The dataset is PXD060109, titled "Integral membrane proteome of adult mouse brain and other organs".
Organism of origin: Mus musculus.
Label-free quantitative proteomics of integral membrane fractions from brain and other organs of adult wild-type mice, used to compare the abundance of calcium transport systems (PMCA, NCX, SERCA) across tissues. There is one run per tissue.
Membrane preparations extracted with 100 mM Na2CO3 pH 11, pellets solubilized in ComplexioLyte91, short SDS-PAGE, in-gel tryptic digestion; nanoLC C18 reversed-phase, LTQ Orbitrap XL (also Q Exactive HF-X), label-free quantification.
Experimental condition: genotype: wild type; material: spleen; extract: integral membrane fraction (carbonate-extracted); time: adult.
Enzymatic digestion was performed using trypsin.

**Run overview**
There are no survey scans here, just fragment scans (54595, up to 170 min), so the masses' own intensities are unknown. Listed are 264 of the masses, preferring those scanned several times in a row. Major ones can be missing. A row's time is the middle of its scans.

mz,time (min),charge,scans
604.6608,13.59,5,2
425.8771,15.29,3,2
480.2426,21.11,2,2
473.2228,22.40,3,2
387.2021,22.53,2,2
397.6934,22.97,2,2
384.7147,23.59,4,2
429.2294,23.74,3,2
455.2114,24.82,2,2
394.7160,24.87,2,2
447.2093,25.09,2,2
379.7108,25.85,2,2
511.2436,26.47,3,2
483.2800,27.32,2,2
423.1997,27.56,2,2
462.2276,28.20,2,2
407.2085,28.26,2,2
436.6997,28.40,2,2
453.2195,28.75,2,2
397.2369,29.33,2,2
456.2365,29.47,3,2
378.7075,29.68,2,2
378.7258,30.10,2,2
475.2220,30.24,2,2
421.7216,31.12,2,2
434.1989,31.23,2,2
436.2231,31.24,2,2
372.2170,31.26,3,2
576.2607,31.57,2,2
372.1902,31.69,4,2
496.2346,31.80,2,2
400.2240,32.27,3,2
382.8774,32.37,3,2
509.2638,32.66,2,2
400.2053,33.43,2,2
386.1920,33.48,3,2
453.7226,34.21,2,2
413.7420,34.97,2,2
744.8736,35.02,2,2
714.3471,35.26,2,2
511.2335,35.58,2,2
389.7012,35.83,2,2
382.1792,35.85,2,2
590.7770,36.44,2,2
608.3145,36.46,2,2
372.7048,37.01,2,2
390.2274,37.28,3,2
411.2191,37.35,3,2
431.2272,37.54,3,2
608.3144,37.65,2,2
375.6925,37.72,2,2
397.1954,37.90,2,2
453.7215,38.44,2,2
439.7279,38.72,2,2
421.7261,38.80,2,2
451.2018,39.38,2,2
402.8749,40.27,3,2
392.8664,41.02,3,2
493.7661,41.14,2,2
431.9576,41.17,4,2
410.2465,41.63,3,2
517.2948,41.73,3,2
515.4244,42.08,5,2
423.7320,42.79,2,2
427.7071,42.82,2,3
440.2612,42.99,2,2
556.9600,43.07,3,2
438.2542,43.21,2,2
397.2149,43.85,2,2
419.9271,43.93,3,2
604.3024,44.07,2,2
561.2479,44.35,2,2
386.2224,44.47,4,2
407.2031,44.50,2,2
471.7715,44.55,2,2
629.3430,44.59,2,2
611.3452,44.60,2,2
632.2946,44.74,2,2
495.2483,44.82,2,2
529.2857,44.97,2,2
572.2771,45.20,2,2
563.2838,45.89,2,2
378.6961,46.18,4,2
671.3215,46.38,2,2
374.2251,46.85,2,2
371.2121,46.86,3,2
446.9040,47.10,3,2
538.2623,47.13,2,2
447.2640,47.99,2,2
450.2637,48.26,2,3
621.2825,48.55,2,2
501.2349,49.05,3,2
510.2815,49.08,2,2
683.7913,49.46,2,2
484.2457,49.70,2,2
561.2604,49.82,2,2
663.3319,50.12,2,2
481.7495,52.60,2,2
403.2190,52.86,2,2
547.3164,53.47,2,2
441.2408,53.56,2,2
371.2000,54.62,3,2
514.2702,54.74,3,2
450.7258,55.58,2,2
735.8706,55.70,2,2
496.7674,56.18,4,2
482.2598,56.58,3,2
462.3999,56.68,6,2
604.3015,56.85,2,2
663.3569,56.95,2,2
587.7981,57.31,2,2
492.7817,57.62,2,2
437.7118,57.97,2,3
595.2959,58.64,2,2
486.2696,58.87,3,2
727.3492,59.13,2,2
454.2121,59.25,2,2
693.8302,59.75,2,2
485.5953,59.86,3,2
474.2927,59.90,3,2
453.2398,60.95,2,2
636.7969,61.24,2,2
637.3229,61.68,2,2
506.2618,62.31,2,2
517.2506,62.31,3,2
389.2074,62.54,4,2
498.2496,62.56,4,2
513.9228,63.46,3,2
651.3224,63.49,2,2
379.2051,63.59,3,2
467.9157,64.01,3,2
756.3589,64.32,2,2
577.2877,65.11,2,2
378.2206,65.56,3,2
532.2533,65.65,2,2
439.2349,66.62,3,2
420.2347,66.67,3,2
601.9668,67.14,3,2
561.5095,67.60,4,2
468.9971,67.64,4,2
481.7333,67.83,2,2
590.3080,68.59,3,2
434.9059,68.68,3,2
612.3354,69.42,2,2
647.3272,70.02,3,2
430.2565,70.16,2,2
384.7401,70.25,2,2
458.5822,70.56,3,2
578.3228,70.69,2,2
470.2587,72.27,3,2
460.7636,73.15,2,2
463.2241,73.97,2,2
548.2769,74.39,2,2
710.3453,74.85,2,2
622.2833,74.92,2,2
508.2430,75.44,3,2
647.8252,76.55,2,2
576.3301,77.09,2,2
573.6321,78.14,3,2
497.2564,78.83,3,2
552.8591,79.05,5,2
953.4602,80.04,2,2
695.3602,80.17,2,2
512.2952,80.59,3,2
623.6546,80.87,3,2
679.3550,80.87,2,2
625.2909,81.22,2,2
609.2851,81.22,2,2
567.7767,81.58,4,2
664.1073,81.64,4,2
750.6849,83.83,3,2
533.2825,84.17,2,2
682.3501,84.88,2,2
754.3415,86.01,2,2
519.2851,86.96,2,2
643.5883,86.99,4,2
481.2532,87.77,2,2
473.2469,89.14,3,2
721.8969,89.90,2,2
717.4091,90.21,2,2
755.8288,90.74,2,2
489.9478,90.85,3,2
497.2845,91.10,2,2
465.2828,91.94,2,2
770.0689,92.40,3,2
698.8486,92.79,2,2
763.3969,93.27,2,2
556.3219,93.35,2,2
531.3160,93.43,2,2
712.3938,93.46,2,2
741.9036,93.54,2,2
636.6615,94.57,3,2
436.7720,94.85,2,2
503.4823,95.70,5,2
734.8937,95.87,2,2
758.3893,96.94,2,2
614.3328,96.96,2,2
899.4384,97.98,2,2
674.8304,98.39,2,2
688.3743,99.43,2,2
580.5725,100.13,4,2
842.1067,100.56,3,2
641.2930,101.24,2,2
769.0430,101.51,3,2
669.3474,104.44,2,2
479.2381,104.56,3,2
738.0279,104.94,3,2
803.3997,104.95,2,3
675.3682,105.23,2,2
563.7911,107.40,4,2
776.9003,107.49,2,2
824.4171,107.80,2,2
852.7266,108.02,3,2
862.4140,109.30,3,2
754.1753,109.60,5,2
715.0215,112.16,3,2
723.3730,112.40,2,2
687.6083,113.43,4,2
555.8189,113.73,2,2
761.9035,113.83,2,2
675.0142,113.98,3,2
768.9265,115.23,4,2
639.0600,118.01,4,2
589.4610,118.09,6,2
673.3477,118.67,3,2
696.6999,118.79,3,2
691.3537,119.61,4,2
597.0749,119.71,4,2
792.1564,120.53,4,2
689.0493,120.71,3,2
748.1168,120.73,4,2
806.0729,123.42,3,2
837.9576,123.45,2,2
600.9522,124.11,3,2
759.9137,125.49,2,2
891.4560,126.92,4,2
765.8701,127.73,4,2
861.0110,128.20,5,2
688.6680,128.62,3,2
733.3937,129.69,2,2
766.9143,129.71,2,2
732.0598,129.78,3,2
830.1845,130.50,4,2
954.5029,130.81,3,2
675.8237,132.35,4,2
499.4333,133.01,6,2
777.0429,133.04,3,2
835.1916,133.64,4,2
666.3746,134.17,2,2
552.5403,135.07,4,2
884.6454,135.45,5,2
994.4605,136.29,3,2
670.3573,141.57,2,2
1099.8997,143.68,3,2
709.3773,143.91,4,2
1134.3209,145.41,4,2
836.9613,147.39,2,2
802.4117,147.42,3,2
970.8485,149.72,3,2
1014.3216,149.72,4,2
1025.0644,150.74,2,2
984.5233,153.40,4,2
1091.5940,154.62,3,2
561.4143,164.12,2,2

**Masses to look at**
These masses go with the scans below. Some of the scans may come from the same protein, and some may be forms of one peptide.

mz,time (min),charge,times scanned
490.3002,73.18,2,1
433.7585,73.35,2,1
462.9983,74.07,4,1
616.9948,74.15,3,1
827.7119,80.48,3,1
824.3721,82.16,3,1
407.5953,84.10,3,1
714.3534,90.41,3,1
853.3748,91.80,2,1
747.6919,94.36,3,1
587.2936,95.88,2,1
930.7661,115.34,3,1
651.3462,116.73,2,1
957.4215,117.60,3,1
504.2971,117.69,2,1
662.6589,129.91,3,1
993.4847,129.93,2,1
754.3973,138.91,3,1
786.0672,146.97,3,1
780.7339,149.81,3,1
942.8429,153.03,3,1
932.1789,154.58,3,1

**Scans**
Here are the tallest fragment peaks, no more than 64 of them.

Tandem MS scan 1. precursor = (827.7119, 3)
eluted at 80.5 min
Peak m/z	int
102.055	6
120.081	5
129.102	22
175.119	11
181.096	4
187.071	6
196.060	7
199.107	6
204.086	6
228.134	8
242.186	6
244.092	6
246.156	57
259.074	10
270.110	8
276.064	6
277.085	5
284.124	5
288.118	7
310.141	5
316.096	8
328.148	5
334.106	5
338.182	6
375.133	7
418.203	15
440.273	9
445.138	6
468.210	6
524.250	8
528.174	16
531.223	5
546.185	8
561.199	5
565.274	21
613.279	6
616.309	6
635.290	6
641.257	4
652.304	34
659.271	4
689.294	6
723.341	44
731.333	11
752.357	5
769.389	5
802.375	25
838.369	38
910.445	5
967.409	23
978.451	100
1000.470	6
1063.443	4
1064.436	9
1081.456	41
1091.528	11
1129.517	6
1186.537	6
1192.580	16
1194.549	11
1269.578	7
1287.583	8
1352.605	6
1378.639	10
First choice: IKDC[+57.0215]VDAPTEGTLNEN[+0.9840]ASFGDAR
Est. probability: 0.99
From: Large neutral amino acids transporter small subunit 3 (Slc43a1, Q8BSM7)
Annotation: 102.06 E immonium | 120.08 F immonium | 175.12 y1 | 181.10 y3^2+ | 187.07 int DA | 199.11 int PT | 228.13 int LN | 242.19 b2 | 244.09 int NE | 246.16 y2 | 270.11 int TEG-18 | 276.06 int DC[+57.0215] | 284.12 int DAP | 288.12 int TEG | 310.14 int PTE-18 | 328.15 int PTE | 375.13 int DC[+57.0215]V | 418.20 y4 | 565.27 y5 | 616.31 b5 | 652.30 y6 | 723.34 y7 | 731.33 b6 | 802.38 b7 | 838.37 y8 | 967.41 y9 | 1000.47 b9 | 1063.44 y10-18 | 1064.44 y10-17 | 1081.46 y10 | 1129.52 b10 | 1186.54 b11 | 1269.58 b12-18 | 1287.58 b12 | 1352.61 y13

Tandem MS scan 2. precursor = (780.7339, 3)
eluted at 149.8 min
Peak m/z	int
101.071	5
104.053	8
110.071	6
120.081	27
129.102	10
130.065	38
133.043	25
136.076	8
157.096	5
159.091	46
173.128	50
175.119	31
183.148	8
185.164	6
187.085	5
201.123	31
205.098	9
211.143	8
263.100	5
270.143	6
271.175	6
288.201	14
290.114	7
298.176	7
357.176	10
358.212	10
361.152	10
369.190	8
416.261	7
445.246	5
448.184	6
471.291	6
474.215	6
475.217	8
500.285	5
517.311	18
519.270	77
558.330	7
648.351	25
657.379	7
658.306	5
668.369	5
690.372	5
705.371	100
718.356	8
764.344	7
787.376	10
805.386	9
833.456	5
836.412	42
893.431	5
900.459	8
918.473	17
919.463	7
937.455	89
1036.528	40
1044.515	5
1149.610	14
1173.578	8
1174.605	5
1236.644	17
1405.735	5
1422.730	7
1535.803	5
First choice: SLC[+57.0215]SPIFLWSLVTMGMTQLR
Est. probability: 0.99
From: Large neutral amino acids transporter small subunit 3 (Slc43a1, Q8BSM7)
Annotation: 101.07 Q immonium | 104.05 M immonium | 120.08 F immonium | 133.04 C(cam) immonium | 159.09 W immonium | 173.13 a2 | 175.12 y1 | 183.15 int PI-28 | 201.12 b2 | 211.14 int PI | 271.18 y2-17 | 288.20 y2 | 290.11 int TMG | 298.18 int SPI | 358.21 int PIF | 361.15 b3 | 416.26 y3 | 445.25 int SPIF | 448.18 b4 | 500.29 y4-17 | 517.31 y4 | 648.35 y5 | 657.38 int PIFLW | 705.37 y6 | 787.38 b7-18 | 805.39 b7 | 836.41 y7 | 900.46 b8-18 | 918.47 b8 | 937.46 y8 | 1036.53 y9 | 1149.61 y10 | 1173.58 b10-18 | 1236.64 y11 | 1422.73 y12 | 1535.80 y13

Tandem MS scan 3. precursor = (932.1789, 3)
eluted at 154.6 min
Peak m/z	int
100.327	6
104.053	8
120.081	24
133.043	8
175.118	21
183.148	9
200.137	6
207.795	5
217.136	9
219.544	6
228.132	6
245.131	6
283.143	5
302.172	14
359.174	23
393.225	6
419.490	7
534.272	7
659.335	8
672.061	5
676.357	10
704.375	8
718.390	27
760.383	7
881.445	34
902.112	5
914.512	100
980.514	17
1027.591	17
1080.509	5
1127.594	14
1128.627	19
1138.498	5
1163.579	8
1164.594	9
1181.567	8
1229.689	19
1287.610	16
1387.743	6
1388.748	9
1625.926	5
First choice: MLNLGFTIGSFLLSATTLPLGILMDR
Est. probability: 0.90
From: Large neutral amino acids transporter small subunit 3 (Slc43a1, Q8BSM7)
Annotation: 104.05 M immonium | 120.08 F immonium | 175.12 y1 | 200.14 int LN-28 | 217.14 a2 | 228.13 int LN | 245.13 b2 | 359.17 b3 | 534.27 y4 | 704.38 y6 | 914.51 y8 | 1027.59 y9 | 1128.63 y10 | 1163.58 b11-18 | 1229.69 y11 | 1387.74 y13 | 1388.75 y13 iso1

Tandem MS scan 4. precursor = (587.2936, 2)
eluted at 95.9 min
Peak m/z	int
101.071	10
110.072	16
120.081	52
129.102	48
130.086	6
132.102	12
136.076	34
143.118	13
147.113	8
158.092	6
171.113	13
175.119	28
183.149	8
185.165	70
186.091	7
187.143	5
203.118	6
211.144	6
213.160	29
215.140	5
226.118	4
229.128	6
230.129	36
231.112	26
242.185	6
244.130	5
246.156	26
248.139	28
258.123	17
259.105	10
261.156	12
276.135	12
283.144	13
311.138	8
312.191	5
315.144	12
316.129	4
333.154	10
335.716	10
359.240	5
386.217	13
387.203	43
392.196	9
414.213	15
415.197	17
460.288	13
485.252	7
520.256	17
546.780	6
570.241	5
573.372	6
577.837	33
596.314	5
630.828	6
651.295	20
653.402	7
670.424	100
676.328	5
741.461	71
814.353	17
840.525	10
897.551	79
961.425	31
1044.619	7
First choice: VIFYMGAMNK
Est. probability: 0.99
From: Large neutral amino acids transporter small subunit 3 (Slc43a1, Q8BSM7)
Annotation: 120.08 F immonium | 129.10 y1-18 | 130.09 y1-17 | 136.08 Y immonium | 147.11 y1 | 185.17 a2 | 213.16 b2 | 244.13 y2-17 | 261.16 y2 | 392.20 y3 | 520.26 y5 | 651.30 y6 | 814.35 y7 | 961.43 y8
Probably co-isolated: QFGVAPLTIAR (2+), giving 175.12 y1 | 246.16 y2 | 276.14 b2 | 333.15 b3 | 359.24 y3 | 460.29 y4 | 573.37 y5 | 670.42 y6 | 741.46 y7 | 840.53 y8 | 897.55 y9 | 1044.62 y10

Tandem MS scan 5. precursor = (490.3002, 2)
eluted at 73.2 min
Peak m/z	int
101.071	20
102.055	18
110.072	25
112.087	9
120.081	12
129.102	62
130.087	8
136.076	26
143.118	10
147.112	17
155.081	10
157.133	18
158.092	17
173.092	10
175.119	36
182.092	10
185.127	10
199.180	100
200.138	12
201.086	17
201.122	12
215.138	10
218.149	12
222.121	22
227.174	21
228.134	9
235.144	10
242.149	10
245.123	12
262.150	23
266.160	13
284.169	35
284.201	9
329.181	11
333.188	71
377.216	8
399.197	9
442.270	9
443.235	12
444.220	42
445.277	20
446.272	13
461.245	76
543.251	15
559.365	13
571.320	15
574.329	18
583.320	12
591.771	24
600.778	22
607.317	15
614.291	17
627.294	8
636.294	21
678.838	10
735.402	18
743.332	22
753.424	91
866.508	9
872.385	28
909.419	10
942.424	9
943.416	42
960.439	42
First choice: LIGLALDHK
Est. probability: 0.99
From: Large neutral amino acids transporter small subunit 3 (Slc43a1, Q8BSM7)
Annotation: 110.07 H immonium | 129.10 y1-18 | 130.09 y1-17 | 147.11 y1 | 199.18 a2 | 227.17 b2 | 242.15 int GLA | 266.16 y2-18 | 284.17 y2 | 377.22 y7^2+ | 399.20 y3 | 583.32 y5 | 753.42 y7 | 866.51 y8
Probably co-isolated: ERQEAEEAKEALLQASR (4+), giving 175.12 y1 | 262.15 y2 | 333.19 y3 | 461.25 y4 | 543.25 b4 | 574.33 y5 | 614.29 b5 | 743.33 b6 | 943.42 b8

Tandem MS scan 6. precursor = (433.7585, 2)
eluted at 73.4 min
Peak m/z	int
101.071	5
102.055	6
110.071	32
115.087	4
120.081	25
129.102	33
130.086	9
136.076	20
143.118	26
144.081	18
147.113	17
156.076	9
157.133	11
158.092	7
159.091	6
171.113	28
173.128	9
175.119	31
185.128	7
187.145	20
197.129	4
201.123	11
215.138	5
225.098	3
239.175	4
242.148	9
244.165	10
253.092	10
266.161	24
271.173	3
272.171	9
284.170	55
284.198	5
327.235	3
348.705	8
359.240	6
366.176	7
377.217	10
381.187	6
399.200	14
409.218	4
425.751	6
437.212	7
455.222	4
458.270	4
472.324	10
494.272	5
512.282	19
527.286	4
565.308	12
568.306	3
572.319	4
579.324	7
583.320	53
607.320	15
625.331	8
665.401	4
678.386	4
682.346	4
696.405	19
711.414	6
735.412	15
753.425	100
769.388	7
Compared with scan 5, this peptide measures about 113.08 Da lighter. Shared peaks include scan 5's y1, y2, y3, y5, y7 and y7^2+.
First choice: IGLALDHK
Est. probability: 0.99
From: Large neutral amino acids transporter small subunit 3 (Slc43a1, Q8BSM7)
Annotation: 110.07 H immonium | 129.10 y1-18 | 130.09 y1-17 | 143.12 a2 | 147.11 y1 | 157.13 int LA-28 | 171.11 b2 | 185.13 int LA | 225.10 int DH-28 | 242.15 int GLA | 253.09 int DH | 266.16 y2-18 | 284.17 y2 | 284.20 b3 | 348.71 y6^2+ | 366.18 int LDH | 377.22 y7^2+ | 381.19 y3-18 | 399.20 y3 | 437.21 int ALDH | 494.27 y4-18 | 512.28 y4 | 565.31 y5-18 | 583.32 y5 | 678.39 y6-18 | 696.41 y6 | 735.41 y7-18 | 753.43 y7

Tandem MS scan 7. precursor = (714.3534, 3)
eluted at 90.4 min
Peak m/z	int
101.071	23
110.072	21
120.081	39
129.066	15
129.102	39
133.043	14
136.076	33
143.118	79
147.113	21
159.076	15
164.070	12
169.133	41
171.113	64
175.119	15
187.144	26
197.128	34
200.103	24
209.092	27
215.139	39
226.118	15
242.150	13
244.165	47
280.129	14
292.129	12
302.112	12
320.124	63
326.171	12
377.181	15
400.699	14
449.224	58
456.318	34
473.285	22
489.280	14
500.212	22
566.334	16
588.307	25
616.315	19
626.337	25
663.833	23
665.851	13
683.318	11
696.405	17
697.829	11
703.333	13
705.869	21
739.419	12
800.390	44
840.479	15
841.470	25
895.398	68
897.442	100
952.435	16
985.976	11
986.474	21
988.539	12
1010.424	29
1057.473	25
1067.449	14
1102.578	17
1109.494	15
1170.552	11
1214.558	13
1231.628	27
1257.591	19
First choice: AVAQLTYHSLC[+57.0215]PPDDLANR
Est. probability: 0.99
From: Polyunsaturated fatty acid lipoxygenase ALOX12 (Alox12, P39655)
Annotation: 101.07 Q immonium | 110.07 H immonium | 133.04 C(cam) immonium | 136.08 Y immonium | 143.12 a2 | 171.11 b2 | 175.12 y1 | 242.15 b3 | 400.70 y7^2+ | 449.22 y8^2+ | 473.29 y4 | 566.33 b6-18 | 588.31 y5 | 697.83 y12^2+ | 703.33 y6 | 800.39 y7 | 897.44 y8 | 985.98 y17^2+ | 986.47 y17^2+ iso1 | 1057.47 y9 | 1170.55 y10 | 1257.59 y11

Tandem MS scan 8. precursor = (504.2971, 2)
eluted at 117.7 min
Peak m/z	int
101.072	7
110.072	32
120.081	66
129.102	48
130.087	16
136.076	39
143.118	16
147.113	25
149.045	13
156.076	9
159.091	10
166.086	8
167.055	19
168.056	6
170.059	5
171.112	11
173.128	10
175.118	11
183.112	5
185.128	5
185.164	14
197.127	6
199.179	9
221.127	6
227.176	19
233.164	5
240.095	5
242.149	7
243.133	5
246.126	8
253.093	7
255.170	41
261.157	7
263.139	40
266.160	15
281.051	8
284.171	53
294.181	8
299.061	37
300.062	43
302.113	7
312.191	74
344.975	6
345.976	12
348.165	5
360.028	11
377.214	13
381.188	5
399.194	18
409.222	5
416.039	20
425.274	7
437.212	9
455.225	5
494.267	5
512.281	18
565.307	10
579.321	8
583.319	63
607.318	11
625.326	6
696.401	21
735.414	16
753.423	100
Against scan 5, the neutral mass is about 27.99 Da heavier. Shared peaks include scan 5's y1, y2, y3, y5, y7 and y7^2+. Shifted by that mass: scan 5's b2 to 255.17.
First choice: [+27.9949]-LIGLALDHK
Est. probability: 0.85
From: Large neutral amino acids transporter small subunit 3 (Slc43a1, Q8BSM7)
Annotation: 110.07 H immonium | 129.10 y1-18 | 130.09 y1-17 | 143.12 int IG-28 | 147.11 y1 | 171.11 int IG | 185.13 int LA | 227.18 a2 | 242.15 int GLA | 253.09 int DH | 255.17 b2 | 266.16 y2-18 | 284.17 y2 | 294.18 b3-18 | 312.19 b3 | 377.21 y7^2+ | 381.19 y3-18 | 399.19 y3 | 425.27 b4 | 437.21 int ALDH | 494.27 y4-18 | 512.28 y4 | 565.31 y5-18 | 583.32 y5 | 696.40 y6 | 735.41 y7-18 | 753.42 y7

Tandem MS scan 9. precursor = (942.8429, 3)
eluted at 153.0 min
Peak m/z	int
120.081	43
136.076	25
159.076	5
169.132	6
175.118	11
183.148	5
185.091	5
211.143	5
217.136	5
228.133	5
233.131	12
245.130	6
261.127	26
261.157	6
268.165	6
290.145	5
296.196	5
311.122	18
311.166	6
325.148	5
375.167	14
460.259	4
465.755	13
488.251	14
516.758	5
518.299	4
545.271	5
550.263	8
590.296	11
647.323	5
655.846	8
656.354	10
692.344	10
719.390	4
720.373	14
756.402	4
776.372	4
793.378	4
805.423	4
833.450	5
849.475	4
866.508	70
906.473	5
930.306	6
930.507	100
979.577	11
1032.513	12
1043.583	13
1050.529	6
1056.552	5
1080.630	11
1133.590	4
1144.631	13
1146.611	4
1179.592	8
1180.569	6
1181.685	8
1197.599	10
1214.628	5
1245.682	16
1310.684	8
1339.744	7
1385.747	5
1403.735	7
First choice: M[+15.9949]LNLGFTIGSFLLSATTLPLGILM[+15.9949]DR
Est. probability: 0.99
From: Large neutral amino acids transporter small subunit 3 (Slc43a1, Q8BSM7)
Annotation: 120.08 F immonium | 159.08 int SA | 175.12 y1 | 183.15 int LP-28 | 211.14 int LP | 228.13 int LN | 233.13 a2 | 261.13 b2 | 261.16 int FL | 268.17 int PLG | 290.15 y2 | 375.17 b3 | 460.26 a4 | 465.76 y8^2+ | 488.25 b4 | 545.27 b5 | 550.26 y4 | 692.34 b6 | 720.37 y6 | 776.37 b7-17 | 793.38 b7 | 833.45 y7 | 866.51 y8-64 | 906.47 b8 | 930.51 y8 | 1032.51 b10-18 | 1043.58 y9 | 1050.53 b10 | 1080.63 y10-64 | 1133.59 b11-64 | 1144.63 y10 | 1179.59 b11-18 | 1180.57 b11-17 | 1181.69 y11-64 | 1197.60 b11 | 1245.68 y11 | 1310.68 b12 | 1339.74 y13-64 | 1385.75 y13-18 | 1403.74 y13

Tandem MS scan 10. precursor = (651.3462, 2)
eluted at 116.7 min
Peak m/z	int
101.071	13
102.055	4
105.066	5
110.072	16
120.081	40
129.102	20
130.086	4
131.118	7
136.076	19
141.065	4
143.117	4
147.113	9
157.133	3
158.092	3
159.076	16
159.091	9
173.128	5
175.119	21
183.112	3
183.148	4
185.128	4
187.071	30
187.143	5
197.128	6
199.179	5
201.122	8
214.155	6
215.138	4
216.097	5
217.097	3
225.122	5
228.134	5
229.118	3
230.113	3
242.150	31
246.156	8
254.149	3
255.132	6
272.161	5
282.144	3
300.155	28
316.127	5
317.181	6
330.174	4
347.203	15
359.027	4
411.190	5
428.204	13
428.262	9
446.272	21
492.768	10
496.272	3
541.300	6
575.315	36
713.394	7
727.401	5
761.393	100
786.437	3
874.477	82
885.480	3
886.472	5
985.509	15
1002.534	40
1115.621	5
First choice: DALQLWEVTAR
Est. probability: 0.99
From: Polyunsaturated fatty acid lipoxygenase ALOX12 (Alox12, P39655)
Annotation: 101.07 Q immonium | 102.06 E immonium | 157.13 int AL-28 | 158.09 y1-17 | 159.08 a2 | 159.09 W immonium | 173.13 int VT-28 | 175.12 y1 | 183.11 int VT-18 | 185.13 int AL | 187.07 b2 | 201.12 int VT | 214.16 int LQ-28 | 229.12 int EV | 242.15 int LQ | 246.16 y2 | 272.16 a3 | 282.14 b3-18 | 300.16 b3 | 316.13 int WE | 330.17 y3-17 | 347.20 y3 | 411.19 b4-17 | 428.26 y4-18 | 446.27 y4 | 492.77 y8-18^2+ | 541.30 b5 | 575.32 y5 | 761.39 y6 | 874.48 y7 | 985.51 y8-17 | 1002.53 y8 | 1115.62 y9

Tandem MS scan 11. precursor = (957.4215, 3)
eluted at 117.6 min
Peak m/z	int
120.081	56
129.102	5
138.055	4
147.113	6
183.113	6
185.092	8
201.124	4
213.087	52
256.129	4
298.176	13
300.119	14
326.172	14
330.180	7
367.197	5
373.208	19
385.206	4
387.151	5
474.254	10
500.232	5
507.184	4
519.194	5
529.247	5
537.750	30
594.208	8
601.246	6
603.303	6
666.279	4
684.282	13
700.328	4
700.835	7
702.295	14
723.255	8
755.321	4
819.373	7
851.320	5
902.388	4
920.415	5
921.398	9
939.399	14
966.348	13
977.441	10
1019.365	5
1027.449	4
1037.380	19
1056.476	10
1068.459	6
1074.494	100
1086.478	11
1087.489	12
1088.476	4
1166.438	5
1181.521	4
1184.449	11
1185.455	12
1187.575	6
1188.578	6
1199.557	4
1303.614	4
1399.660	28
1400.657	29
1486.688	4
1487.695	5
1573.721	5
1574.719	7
First choice: SPS[+79.9663]LEEGADAFISSPDIPGTSEETPEK
Est. probability: 0.55
Competing matches: S[+79.9663]PSLEEGADAFISSPDIPGTSEETPEK (0.20)
The doubt is over which residue is modified.
From: Large neutral amino acids transporter small subunit 3 (Slc43a1, Q8BSM7), if the peptide is right
Annotation, taking the likeliest candidate: 120.08 F immonium | 129.10 y1-18 | 147.11 y1 | 183.11 int IS-18 | 185.09 b2 | 201.12 int IS | 213.09 int PD | 256.13 int PGT | 300.12 int SPD | 326.17 int PDI | 367.20 b4-98 | 373.21 y3 | 385.21 int ISSP | 387.15 int EEGA | 474.25 y4 | 507.18 int PS[+79.9663]LE | 537.75 y10^2+ | 601.25 int PGTSEE | 603.30 y5 | 700.33 y13^2+ | 723.26 b6 | 819.37 y7 | 851.32 b8 | 920.42 y8 | 939.40 b10-98 | 966.35 b9 | 977.44 y9 | 1019.37 b10-18 | 1037.38 b10 | 1056.48 y10-18 | 1074.49 y10 | 1086.48 b11-98 | 1087.49 b11-98 iso1 | 1166.44 b11-18 | 1184.45 b11 | 1185.46 b11 iso1 | 1187.58 y11 | 1188.58 y11 iso1 | 1199.56 b12-98 | 1399.66 y13 | 1400.66 y13 iso1 | 1486.69 y14 | 1487.70 y14 iso1 | 1573.72 y15 | 1574.72 y15 iso1

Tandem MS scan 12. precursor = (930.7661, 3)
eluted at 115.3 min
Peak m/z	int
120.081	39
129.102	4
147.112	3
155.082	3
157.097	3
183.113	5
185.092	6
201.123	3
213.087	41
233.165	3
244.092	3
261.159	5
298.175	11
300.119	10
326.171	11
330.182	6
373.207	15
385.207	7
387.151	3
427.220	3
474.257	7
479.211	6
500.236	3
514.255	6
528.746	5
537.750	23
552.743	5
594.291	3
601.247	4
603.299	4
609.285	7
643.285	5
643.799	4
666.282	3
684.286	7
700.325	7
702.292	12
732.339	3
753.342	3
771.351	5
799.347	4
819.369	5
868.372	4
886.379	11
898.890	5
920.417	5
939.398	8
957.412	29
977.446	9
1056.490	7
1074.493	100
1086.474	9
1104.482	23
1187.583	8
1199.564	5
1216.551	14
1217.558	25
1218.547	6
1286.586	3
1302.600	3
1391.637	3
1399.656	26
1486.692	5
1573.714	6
First choice: SPSLEEGADAFISSPDIPGTSEETPEK
Est. probability: 0.98
From: Large neutral amino acids transporter small subunit 3 (Slc43a1, Q8BSM7)
Annotation: 120.08 F immonium | 129.10 y1-18 | 147.11 y1 | 155.08 int PG | 157.10 a2 | 183.11 int SL-18 | 185.09 b2 | 201.12 int SL | 213.09 int PD | 233.17 int FI-28 | 244.09 int GAD | 261.16 int FI | 298.18 int PSL | 300.12 int SPD | 326.17 int PDI | 373.21 y3 | 385.21 b4 | 387.15 int EEGA | 427.22 int PSLE | 474.26 y4 | 514.26 b5 | 528.75 y10-18^2+ | 537.75 y10^2+ | 594.29 y11^2+ | 601.25 int PGTSEE | 603.30 y5 | 643.29 b6 | 700.33 b7 | 732.34 y6 | 753.34 b8-18 | 771.35 b8 | 819.37 y7 | 868.37 b9-18 | 886.38 b9 | 920.42 y8 | 939.40 b10-18 | 957.41 b10 | 977.45 y9 | 1056.49 y10-18 | 1074.49 y10 | 1086.47 b11-18 | 1104.48 b11 | 1187.58 y11 | 1199.56 b12-18 | 1217.56 b12 | 1286.59 b13-18 | 1302.60 y12 | 1391.64 b14 | 1399.66 y13 | 1486.69 y14 | 1573.71 y15

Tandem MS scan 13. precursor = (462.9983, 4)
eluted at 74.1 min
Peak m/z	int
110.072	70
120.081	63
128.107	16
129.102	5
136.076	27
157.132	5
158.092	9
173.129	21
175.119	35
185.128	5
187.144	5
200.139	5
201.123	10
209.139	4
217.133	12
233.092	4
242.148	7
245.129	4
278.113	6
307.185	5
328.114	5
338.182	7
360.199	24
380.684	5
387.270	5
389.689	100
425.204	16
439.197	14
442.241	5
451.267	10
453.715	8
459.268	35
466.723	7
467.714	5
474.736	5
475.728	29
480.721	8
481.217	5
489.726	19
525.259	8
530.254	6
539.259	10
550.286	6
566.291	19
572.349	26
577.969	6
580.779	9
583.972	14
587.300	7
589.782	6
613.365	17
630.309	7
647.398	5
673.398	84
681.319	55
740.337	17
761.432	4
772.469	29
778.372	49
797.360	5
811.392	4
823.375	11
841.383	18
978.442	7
First choice: VTGDRFYTHVTIVGQR
Est. probability: 0.99
From: Large neutral amino acids transporter small subunit 3 (Slc43a1, Q8BSM7)
Annotation: 110.07 H immonium | 120.08 F immonium | 136.08 Y immonium | 158.09 y1-17 | 173.13 a2 | 175.12 y1 | 201.12 b2 | 360.20 y3 | 442.24 y4-17 | 459.27 y4 | 530.25 b9-18^2+ | 539.26 b9^2+ | 550.29 y14^3+ | 572.35 y5 | 583.97 y15^3+ | 630.31 b11-18^2+ | 673.40 y6 | 772.47 y7
Probably co-isolated: FPDDLYR (2+), giving 245.13 b2 | 338.18 y2 | 451.27 y3 | 566.29 y4 | 681.32 y5 | 778.37 y6

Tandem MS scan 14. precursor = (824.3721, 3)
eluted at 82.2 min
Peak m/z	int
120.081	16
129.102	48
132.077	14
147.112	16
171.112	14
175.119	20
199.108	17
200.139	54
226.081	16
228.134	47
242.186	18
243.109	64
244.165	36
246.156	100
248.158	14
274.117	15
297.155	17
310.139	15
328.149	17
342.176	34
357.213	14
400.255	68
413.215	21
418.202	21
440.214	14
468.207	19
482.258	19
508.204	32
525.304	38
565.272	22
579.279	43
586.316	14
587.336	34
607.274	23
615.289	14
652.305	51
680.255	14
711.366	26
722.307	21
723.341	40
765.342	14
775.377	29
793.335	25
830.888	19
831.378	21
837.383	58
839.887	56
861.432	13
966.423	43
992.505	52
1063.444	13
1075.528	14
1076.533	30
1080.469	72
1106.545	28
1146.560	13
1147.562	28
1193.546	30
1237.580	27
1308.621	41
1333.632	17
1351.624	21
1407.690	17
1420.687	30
Relative to scan 1, the neutral mass is about 10.02 Da lighter. The peaks in common include scan 1's b2, y1, y2, y4, y5, y6 and y7.
First choice: IKDC[+47.9847]VDAPTEGTLNENASFGDAR
Est. probability: 0.90
From: Large neutral amino acids transporter small subunit 3 (Slc43a1, Q8BSM7)
Annotation: 120.08 F immonium | 171.11 int PT-28 | 175.12 y1 | 199.11 int PT | 200.14 int LN-28 | 228.13 int LN | 242.19 b2 | 246.16 y2 | 310.14 int PTE-18 | 328.15 int PTE | 357.21 b3 | 418.20 y4 | 508.20 b4 | 565.27 y5 | 579.28 a5 | 607.27 b5 | 652.31 y6 | 722.31 b6 | 723.34 y7 | 765.34 a7 | 793.34 b7 | 830.89 y16-18^2+ | 831.38 y16-17^2+ | 837.38 y8 | 839.89 y16^2+ | 966.42 y9 | 1063.44 y10-17 | 1080.47 y10 | 1193.55 y11 | 1351.62 y13

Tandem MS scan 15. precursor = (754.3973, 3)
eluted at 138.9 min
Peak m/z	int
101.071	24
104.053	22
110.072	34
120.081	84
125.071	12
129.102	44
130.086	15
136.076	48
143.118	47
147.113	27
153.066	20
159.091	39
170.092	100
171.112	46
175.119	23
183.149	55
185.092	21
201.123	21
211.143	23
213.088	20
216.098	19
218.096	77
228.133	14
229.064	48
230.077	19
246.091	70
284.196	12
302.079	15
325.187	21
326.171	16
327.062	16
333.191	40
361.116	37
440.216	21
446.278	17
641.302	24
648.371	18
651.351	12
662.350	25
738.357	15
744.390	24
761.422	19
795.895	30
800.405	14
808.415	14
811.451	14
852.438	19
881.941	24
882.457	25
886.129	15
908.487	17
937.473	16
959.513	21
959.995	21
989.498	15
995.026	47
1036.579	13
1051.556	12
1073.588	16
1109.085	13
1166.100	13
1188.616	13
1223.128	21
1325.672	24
First choice: AVLSQFQADLDNLEKEITAR
Est. probability: 0.90
From: Polyunsaturated fatty acid lipoxygenase ALOX12 (Alox12, P39655)
Annotation: 101.07 Q immonium | 120.08 F immonium | 143.12 a2 | 171.11 b2 | 175.12 y1 | 284.20 b3 | 651.35 y11^2+ | 744.39 y13^2+ | 808.42 y14^2+ | 881.94 y15^2+ | 937.47 y16-17^2+ | 989.50 y17^2+ | 1073.59 y9 | 1188.62 y10
Probably co-isolated: NMDPLNDNIATLLHQSSDKFVSELWK (4+), giving 147.11 y1 | 246.09 b2 | 333.19 y2 | 361.12 b3 | 446.28 y3 | 662.35 y5 | 761.42 y6 | 908.49 y7 | 1036.58 y8 | 1325.67 y11

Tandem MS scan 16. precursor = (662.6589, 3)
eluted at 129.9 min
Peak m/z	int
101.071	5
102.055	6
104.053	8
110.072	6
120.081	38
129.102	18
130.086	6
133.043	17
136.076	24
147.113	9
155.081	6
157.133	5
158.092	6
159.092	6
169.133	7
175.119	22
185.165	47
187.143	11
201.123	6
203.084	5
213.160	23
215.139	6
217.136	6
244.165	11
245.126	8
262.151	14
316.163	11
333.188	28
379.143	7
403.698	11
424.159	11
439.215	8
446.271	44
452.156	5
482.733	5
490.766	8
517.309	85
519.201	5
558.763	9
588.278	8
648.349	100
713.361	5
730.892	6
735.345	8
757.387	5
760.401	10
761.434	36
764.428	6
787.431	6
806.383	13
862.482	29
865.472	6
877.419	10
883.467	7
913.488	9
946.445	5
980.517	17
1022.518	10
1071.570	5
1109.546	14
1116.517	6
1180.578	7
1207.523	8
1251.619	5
First choice: LVGSAC[+57.0215]FAASC[+57.0215]TLMALASR
Est. probability: 0.99
From: Large neutral amino acids transporter small subunit 3 (Slc43a1, Q8BSM7)
Annotation: 104.05 M immonium | 120.08 F immonium | 133.04 C(cam) immonium | 158.09 y1-17 | 175.12 y1 | 185.17 a2 | 187.14 int TL-28 | 203.08 int MA | 213.16 b2 | 215.14 int TL | 245.13 y2-17 | 262.15 y2 | 316.16 y3-17 | 333.19 y3 | 379.14 int AC[+57.0215]F | 446.27 y4 | 517.31 y5 | 588.28 b6 | 648.35 y6 | 735.35 b7 | 761.43 y7 | 806.38 b8 | 862.48 y8 | 877.42 b9 | 946.45 b10-18 | 1022.52 y9 | 1109.55 y10 | 1180.58 y11 | 1207.52 b12-18 | 1251.62 y12

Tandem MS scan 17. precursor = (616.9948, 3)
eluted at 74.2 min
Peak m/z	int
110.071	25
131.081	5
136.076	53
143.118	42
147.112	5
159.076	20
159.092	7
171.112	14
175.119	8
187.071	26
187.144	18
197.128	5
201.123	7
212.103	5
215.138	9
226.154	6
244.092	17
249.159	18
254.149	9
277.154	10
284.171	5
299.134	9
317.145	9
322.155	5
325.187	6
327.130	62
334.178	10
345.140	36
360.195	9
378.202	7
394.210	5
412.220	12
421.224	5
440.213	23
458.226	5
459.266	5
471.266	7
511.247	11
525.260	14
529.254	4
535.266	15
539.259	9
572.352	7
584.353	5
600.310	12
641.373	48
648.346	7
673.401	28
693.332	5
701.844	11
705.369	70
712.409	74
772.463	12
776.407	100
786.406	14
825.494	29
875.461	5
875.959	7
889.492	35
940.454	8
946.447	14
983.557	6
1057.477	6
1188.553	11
Same neutral mass as scan 13, in a different charge state and at about the same time. Shared peaks include scan 13's b2, b9^2+, y1, y3, y4, y5, y6 and y7.
First choice: VTGDRFYTHVTIVGQR
Est. probability: 0.99
From: Large neutral amino acids transporter small subunit 3 (Slc43a1, Q8BSM7)
Annotation: 110.07 H immonium | 136.08 Y immonium | 175.12 y1 | 201.12 b2 | 360.20 y3 | 459.27 y4 | 539.26 b9^2+ | 572.35 y5 | 673.40 y6 | 772.46 y7 | 875.46 y15^2+ | 875.96 y15^2+ iso1 | 940.45 b8

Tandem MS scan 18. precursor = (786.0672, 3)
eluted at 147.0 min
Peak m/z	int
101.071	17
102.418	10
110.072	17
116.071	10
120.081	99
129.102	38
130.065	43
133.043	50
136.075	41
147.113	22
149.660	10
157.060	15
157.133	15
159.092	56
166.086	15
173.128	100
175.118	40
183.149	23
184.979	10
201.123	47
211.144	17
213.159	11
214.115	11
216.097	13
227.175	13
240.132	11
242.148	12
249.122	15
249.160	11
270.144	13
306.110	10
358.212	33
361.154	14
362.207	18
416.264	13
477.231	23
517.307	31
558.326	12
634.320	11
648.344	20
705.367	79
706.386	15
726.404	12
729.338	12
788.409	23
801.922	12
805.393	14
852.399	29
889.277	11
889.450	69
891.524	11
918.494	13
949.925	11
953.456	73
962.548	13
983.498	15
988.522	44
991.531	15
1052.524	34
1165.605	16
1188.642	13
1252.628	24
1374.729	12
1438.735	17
Against scan 2, the neutral mass is about 16.00 Da heavier. Recurring here: that scan's b2, b3, b7, y1, y3, y4, y5 and y6. Moved by the same mass: that scan's y7 to 852.40, y8 to 953.46, y9 to 1052.52, y10 to 1165.61, y11 to 1252.63.
First choice: SLC[+57.0215]SPIFLWSLVTM[+15.9949]GMTQLR
Est. probability: 0.99
From: Large neutral amino acids transporter small subunit 3 (Slc43a1, Q8BSM7)
Annotation: 101.07 Q immonium | 120.08 F immonium | 133.04 C(cam) immonium | 159.09 W immonium | 173.13 a2 | 175.12 y1 | 183.15 int PI-28 | 201.12 b2 | 211.14 int PI | 213.16 int LV | 242.15 int QL | 306.11 int TM[+15.9949]G | 358.21 int PIF | 361.15 b3 | 416.26 y3 | 477.23 y8^2+ | 517.31 y4 | 648.34 y5 | 705.37 y6 | 788.41 y7-64 | 805.39 b7 | 852.40 y7 | 889.45 y8-64 | 953.46 y8 | 988.52 y9-64 | 1052.52 y9 | 1165.61 y10 | 1188.64 y11-64 | 1252.63 y11 | 1438.74 y12

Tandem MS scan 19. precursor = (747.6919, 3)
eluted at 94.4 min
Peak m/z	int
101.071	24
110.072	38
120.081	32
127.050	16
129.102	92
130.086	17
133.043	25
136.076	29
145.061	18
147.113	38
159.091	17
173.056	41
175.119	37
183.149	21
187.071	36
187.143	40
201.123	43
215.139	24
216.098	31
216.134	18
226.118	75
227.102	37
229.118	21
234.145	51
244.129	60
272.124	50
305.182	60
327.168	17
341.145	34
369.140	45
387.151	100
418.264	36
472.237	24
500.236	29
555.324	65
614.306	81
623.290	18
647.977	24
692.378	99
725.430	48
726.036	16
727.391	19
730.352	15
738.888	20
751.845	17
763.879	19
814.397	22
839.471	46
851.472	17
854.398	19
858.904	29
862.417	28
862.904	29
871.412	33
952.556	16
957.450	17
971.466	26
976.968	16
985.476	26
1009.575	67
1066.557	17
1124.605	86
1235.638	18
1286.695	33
First choice: EGLPQTIAADC[+57.0215]KDDLPPNMR
Est. probability: 0.99
From: Polyunsaturated fatty acid lipoxygenase ALOX12 (Alox12, P39655)
Annotation: 101.07 Q immonium | 133.04 C(cam) immonium | 175.12 y1 | 187.07 b2 | 500.24 y4-17 | 614.31 y5 | 623.29 y10^2+ | 647.98 y17^3+ | 727.39 y6 | 751.85 y13^2+ | 814.40 b15^2+ | 854.40 b16-17^2+ | 858.90 y15^2+ | 862.90 b16^2+ | 957.45 y8 | 971.47 y17^2+

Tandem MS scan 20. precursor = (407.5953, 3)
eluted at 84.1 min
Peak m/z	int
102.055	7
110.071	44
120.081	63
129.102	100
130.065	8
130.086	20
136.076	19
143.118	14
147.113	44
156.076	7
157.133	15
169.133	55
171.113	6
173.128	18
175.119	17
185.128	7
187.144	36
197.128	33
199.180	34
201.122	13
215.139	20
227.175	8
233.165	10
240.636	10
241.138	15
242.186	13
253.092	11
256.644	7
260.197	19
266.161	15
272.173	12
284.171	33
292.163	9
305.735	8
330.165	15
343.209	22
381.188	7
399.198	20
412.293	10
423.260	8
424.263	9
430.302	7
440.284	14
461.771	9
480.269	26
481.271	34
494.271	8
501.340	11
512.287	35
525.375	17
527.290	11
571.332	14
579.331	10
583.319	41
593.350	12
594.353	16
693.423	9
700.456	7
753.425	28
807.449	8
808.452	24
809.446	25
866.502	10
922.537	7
Against scan 5, the neutral mass is about 241.18 Da heavier. The peaks in common include that scan's y1, y2, y3, y5, y7 and y8.
First choice: IKLIGLALDHK
Est. probability: 0.99
From: Large neutral amino acids transporter small subunit 3 (Slc43a1, Q8BSM7)
Annotation: 110.07 H immonium | 129.10 y1-18 | 130.09 y1-17 | 147.11 y1 | 169.13 b3-18^2+ | 242.19 b2 | 256.64 y4^2+ | 266.16 y2-18 | 284.17 y2 | 292.16 y5^2+ | 381.19 y3-18 | 399.20 y3 | 412.29 int KLIG | 494.27 y4-18 | 512.29 y4 | 525.38 b5 | 583.32 y5 | 753.43 y7 | 866.50 y8

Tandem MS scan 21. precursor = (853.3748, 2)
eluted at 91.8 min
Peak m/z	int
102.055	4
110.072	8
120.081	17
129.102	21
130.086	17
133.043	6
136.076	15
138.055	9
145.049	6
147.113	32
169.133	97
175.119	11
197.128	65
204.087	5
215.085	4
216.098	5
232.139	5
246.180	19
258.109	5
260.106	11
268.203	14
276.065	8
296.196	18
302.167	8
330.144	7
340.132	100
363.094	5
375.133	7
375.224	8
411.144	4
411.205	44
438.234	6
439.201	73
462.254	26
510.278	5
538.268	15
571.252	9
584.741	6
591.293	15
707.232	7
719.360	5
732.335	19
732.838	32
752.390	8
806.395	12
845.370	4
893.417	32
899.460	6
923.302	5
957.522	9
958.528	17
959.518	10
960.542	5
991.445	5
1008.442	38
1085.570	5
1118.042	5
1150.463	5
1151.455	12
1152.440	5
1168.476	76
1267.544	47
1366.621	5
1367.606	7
First choice: unidentified

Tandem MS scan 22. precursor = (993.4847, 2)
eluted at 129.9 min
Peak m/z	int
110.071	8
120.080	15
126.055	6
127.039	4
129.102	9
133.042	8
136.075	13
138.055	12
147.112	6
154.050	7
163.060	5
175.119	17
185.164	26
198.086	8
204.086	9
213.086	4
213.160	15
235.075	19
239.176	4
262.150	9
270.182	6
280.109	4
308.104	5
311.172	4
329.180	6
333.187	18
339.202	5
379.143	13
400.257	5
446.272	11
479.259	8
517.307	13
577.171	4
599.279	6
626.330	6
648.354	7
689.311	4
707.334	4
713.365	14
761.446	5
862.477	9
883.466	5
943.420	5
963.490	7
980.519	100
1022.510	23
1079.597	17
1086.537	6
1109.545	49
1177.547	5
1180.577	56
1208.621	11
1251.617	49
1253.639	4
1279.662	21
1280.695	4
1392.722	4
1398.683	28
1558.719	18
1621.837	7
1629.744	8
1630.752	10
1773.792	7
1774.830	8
The same neutral mass as scan 16, in a different charge state and at about the same time. Shared peaks include scan 16's y5, y6, y7, y8, y9, y10, y11 and y12.
First choice: LVGSAC[+57.0215]FAASC[+57.0215]TLMALASR
Est. probability: 0.99
From: Large neutral amino acids transporter small subunit 3 (Slc43a1, Q8BSM7)
Annotation: 120.08 F immonium | 133.04 C(cam) immonium | 175.12 y1 | 185.16 a2 | 213.16 b2 | 262.15 y2 | 270.18 b3 | 280.11 int C[+57.0215]F-28 | 308.10 int C[+57.0215]F | 333.19 y3 | 339.20 b4-18 | 379.14 int AC[+57.0215]F | 446.27 y4 | 517.31 y5 | 648.35 y6 | 761.45 y7 | 862.48 y8 | 1022.51 y9 | 1109.55 y10 | 1180.58 y11 | 1251.62 y12 | 1398.68 y13 | 1558.72 y14 | 1629.74 y15 | 1630.75 y15 iso1 | 1773.79 y17

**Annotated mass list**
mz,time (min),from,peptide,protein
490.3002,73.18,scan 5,LIGLALDHK,Slc43a1
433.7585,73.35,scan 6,IGLALDHK,Slc43a1
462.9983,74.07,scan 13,VTGDRFYTHVTIVGQR,Slc43a1
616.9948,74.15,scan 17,VTGDRFYTHVTIVGQR,Slc43a1
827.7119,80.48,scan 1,IKDC[+57.0215]VDAPTEGTLNEN[+0.9840]ASFGDAR,Slc43a1
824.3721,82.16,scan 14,IKDC[+47.9847]VDAPTEGTLNENASFGDAR,Slc43a1
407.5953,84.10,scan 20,IKLIGLALDHK,Slc43a1
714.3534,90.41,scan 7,AVAQLTYHSLC[+57.0215]PPDDLANR,Alox12
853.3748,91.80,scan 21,unknown,-
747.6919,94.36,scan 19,EGLPQTIAADC[+57.0215]KDDLPPNMR,Alox12
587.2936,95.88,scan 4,VIFYMGAMNK,Slc43a1
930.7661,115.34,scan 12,SPSLEEGADAFISSPDIPGTSEETPEK,Slc43a1
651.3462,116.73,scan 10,DALQLWEVTAR,Alox12
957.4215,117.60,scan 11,SPS[+79.9663]LEEGADAFISSPDIPGTSEETPEK (uncertain),"Slc43a1, if the peptide is right"
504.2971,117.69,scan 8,[+27.9949]-LIGLALDHK,Slc43a1
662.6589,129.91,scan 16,LVGSAC[+57.0215]FAASC[+57.0215]TLMALASR,Slc43a1
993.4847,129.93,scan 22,LVGSAC[+57.0215]FAASC[+57.0215]TLMALASR,Slc43a1
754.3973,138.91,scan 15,AVLSQFQADLDNLEKEITAR,Alox12
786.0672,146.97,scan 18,SLC[+57.0215]SPIFLWSLVTM[+15.9949]GMTQLR,Slc43a1
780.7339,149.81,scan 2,SLC[+57.0215]SPIFLWSLVTMGMTQLR,Slc43a1
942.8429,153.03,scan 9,M[+15.9949]LNLGFTIGSFLLSATTLPLGILM[+15.9949]DR,Slc43a1
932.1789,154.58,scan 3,MLNLGFTIGSFLLSATTLPLGILMDR,Slc43a1

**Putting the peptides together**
- Scans 1, 2, 3, 4, 5, 6, 8, 9, 12, 13, 14, 16, 17, 18, 20 and 22: 10 peptides of Large neutral amino acids transporter small subunit 3 (Slc43a1, Q8BSM7). These scans cover residues 75-100, 108-126, 234-260, 265-291, 298-327 and 381-403 of its 564 residues. Scan 11 may belong here too.
- Scans 7, 10, 15 and 19: 4 peptides of Polyunsaturated fatty acid lipoxygenase ALOX12 (Alox12, P39655). These scans cover residues 146-165, 432-450, 463-473 and 622-641 of its 663 residues.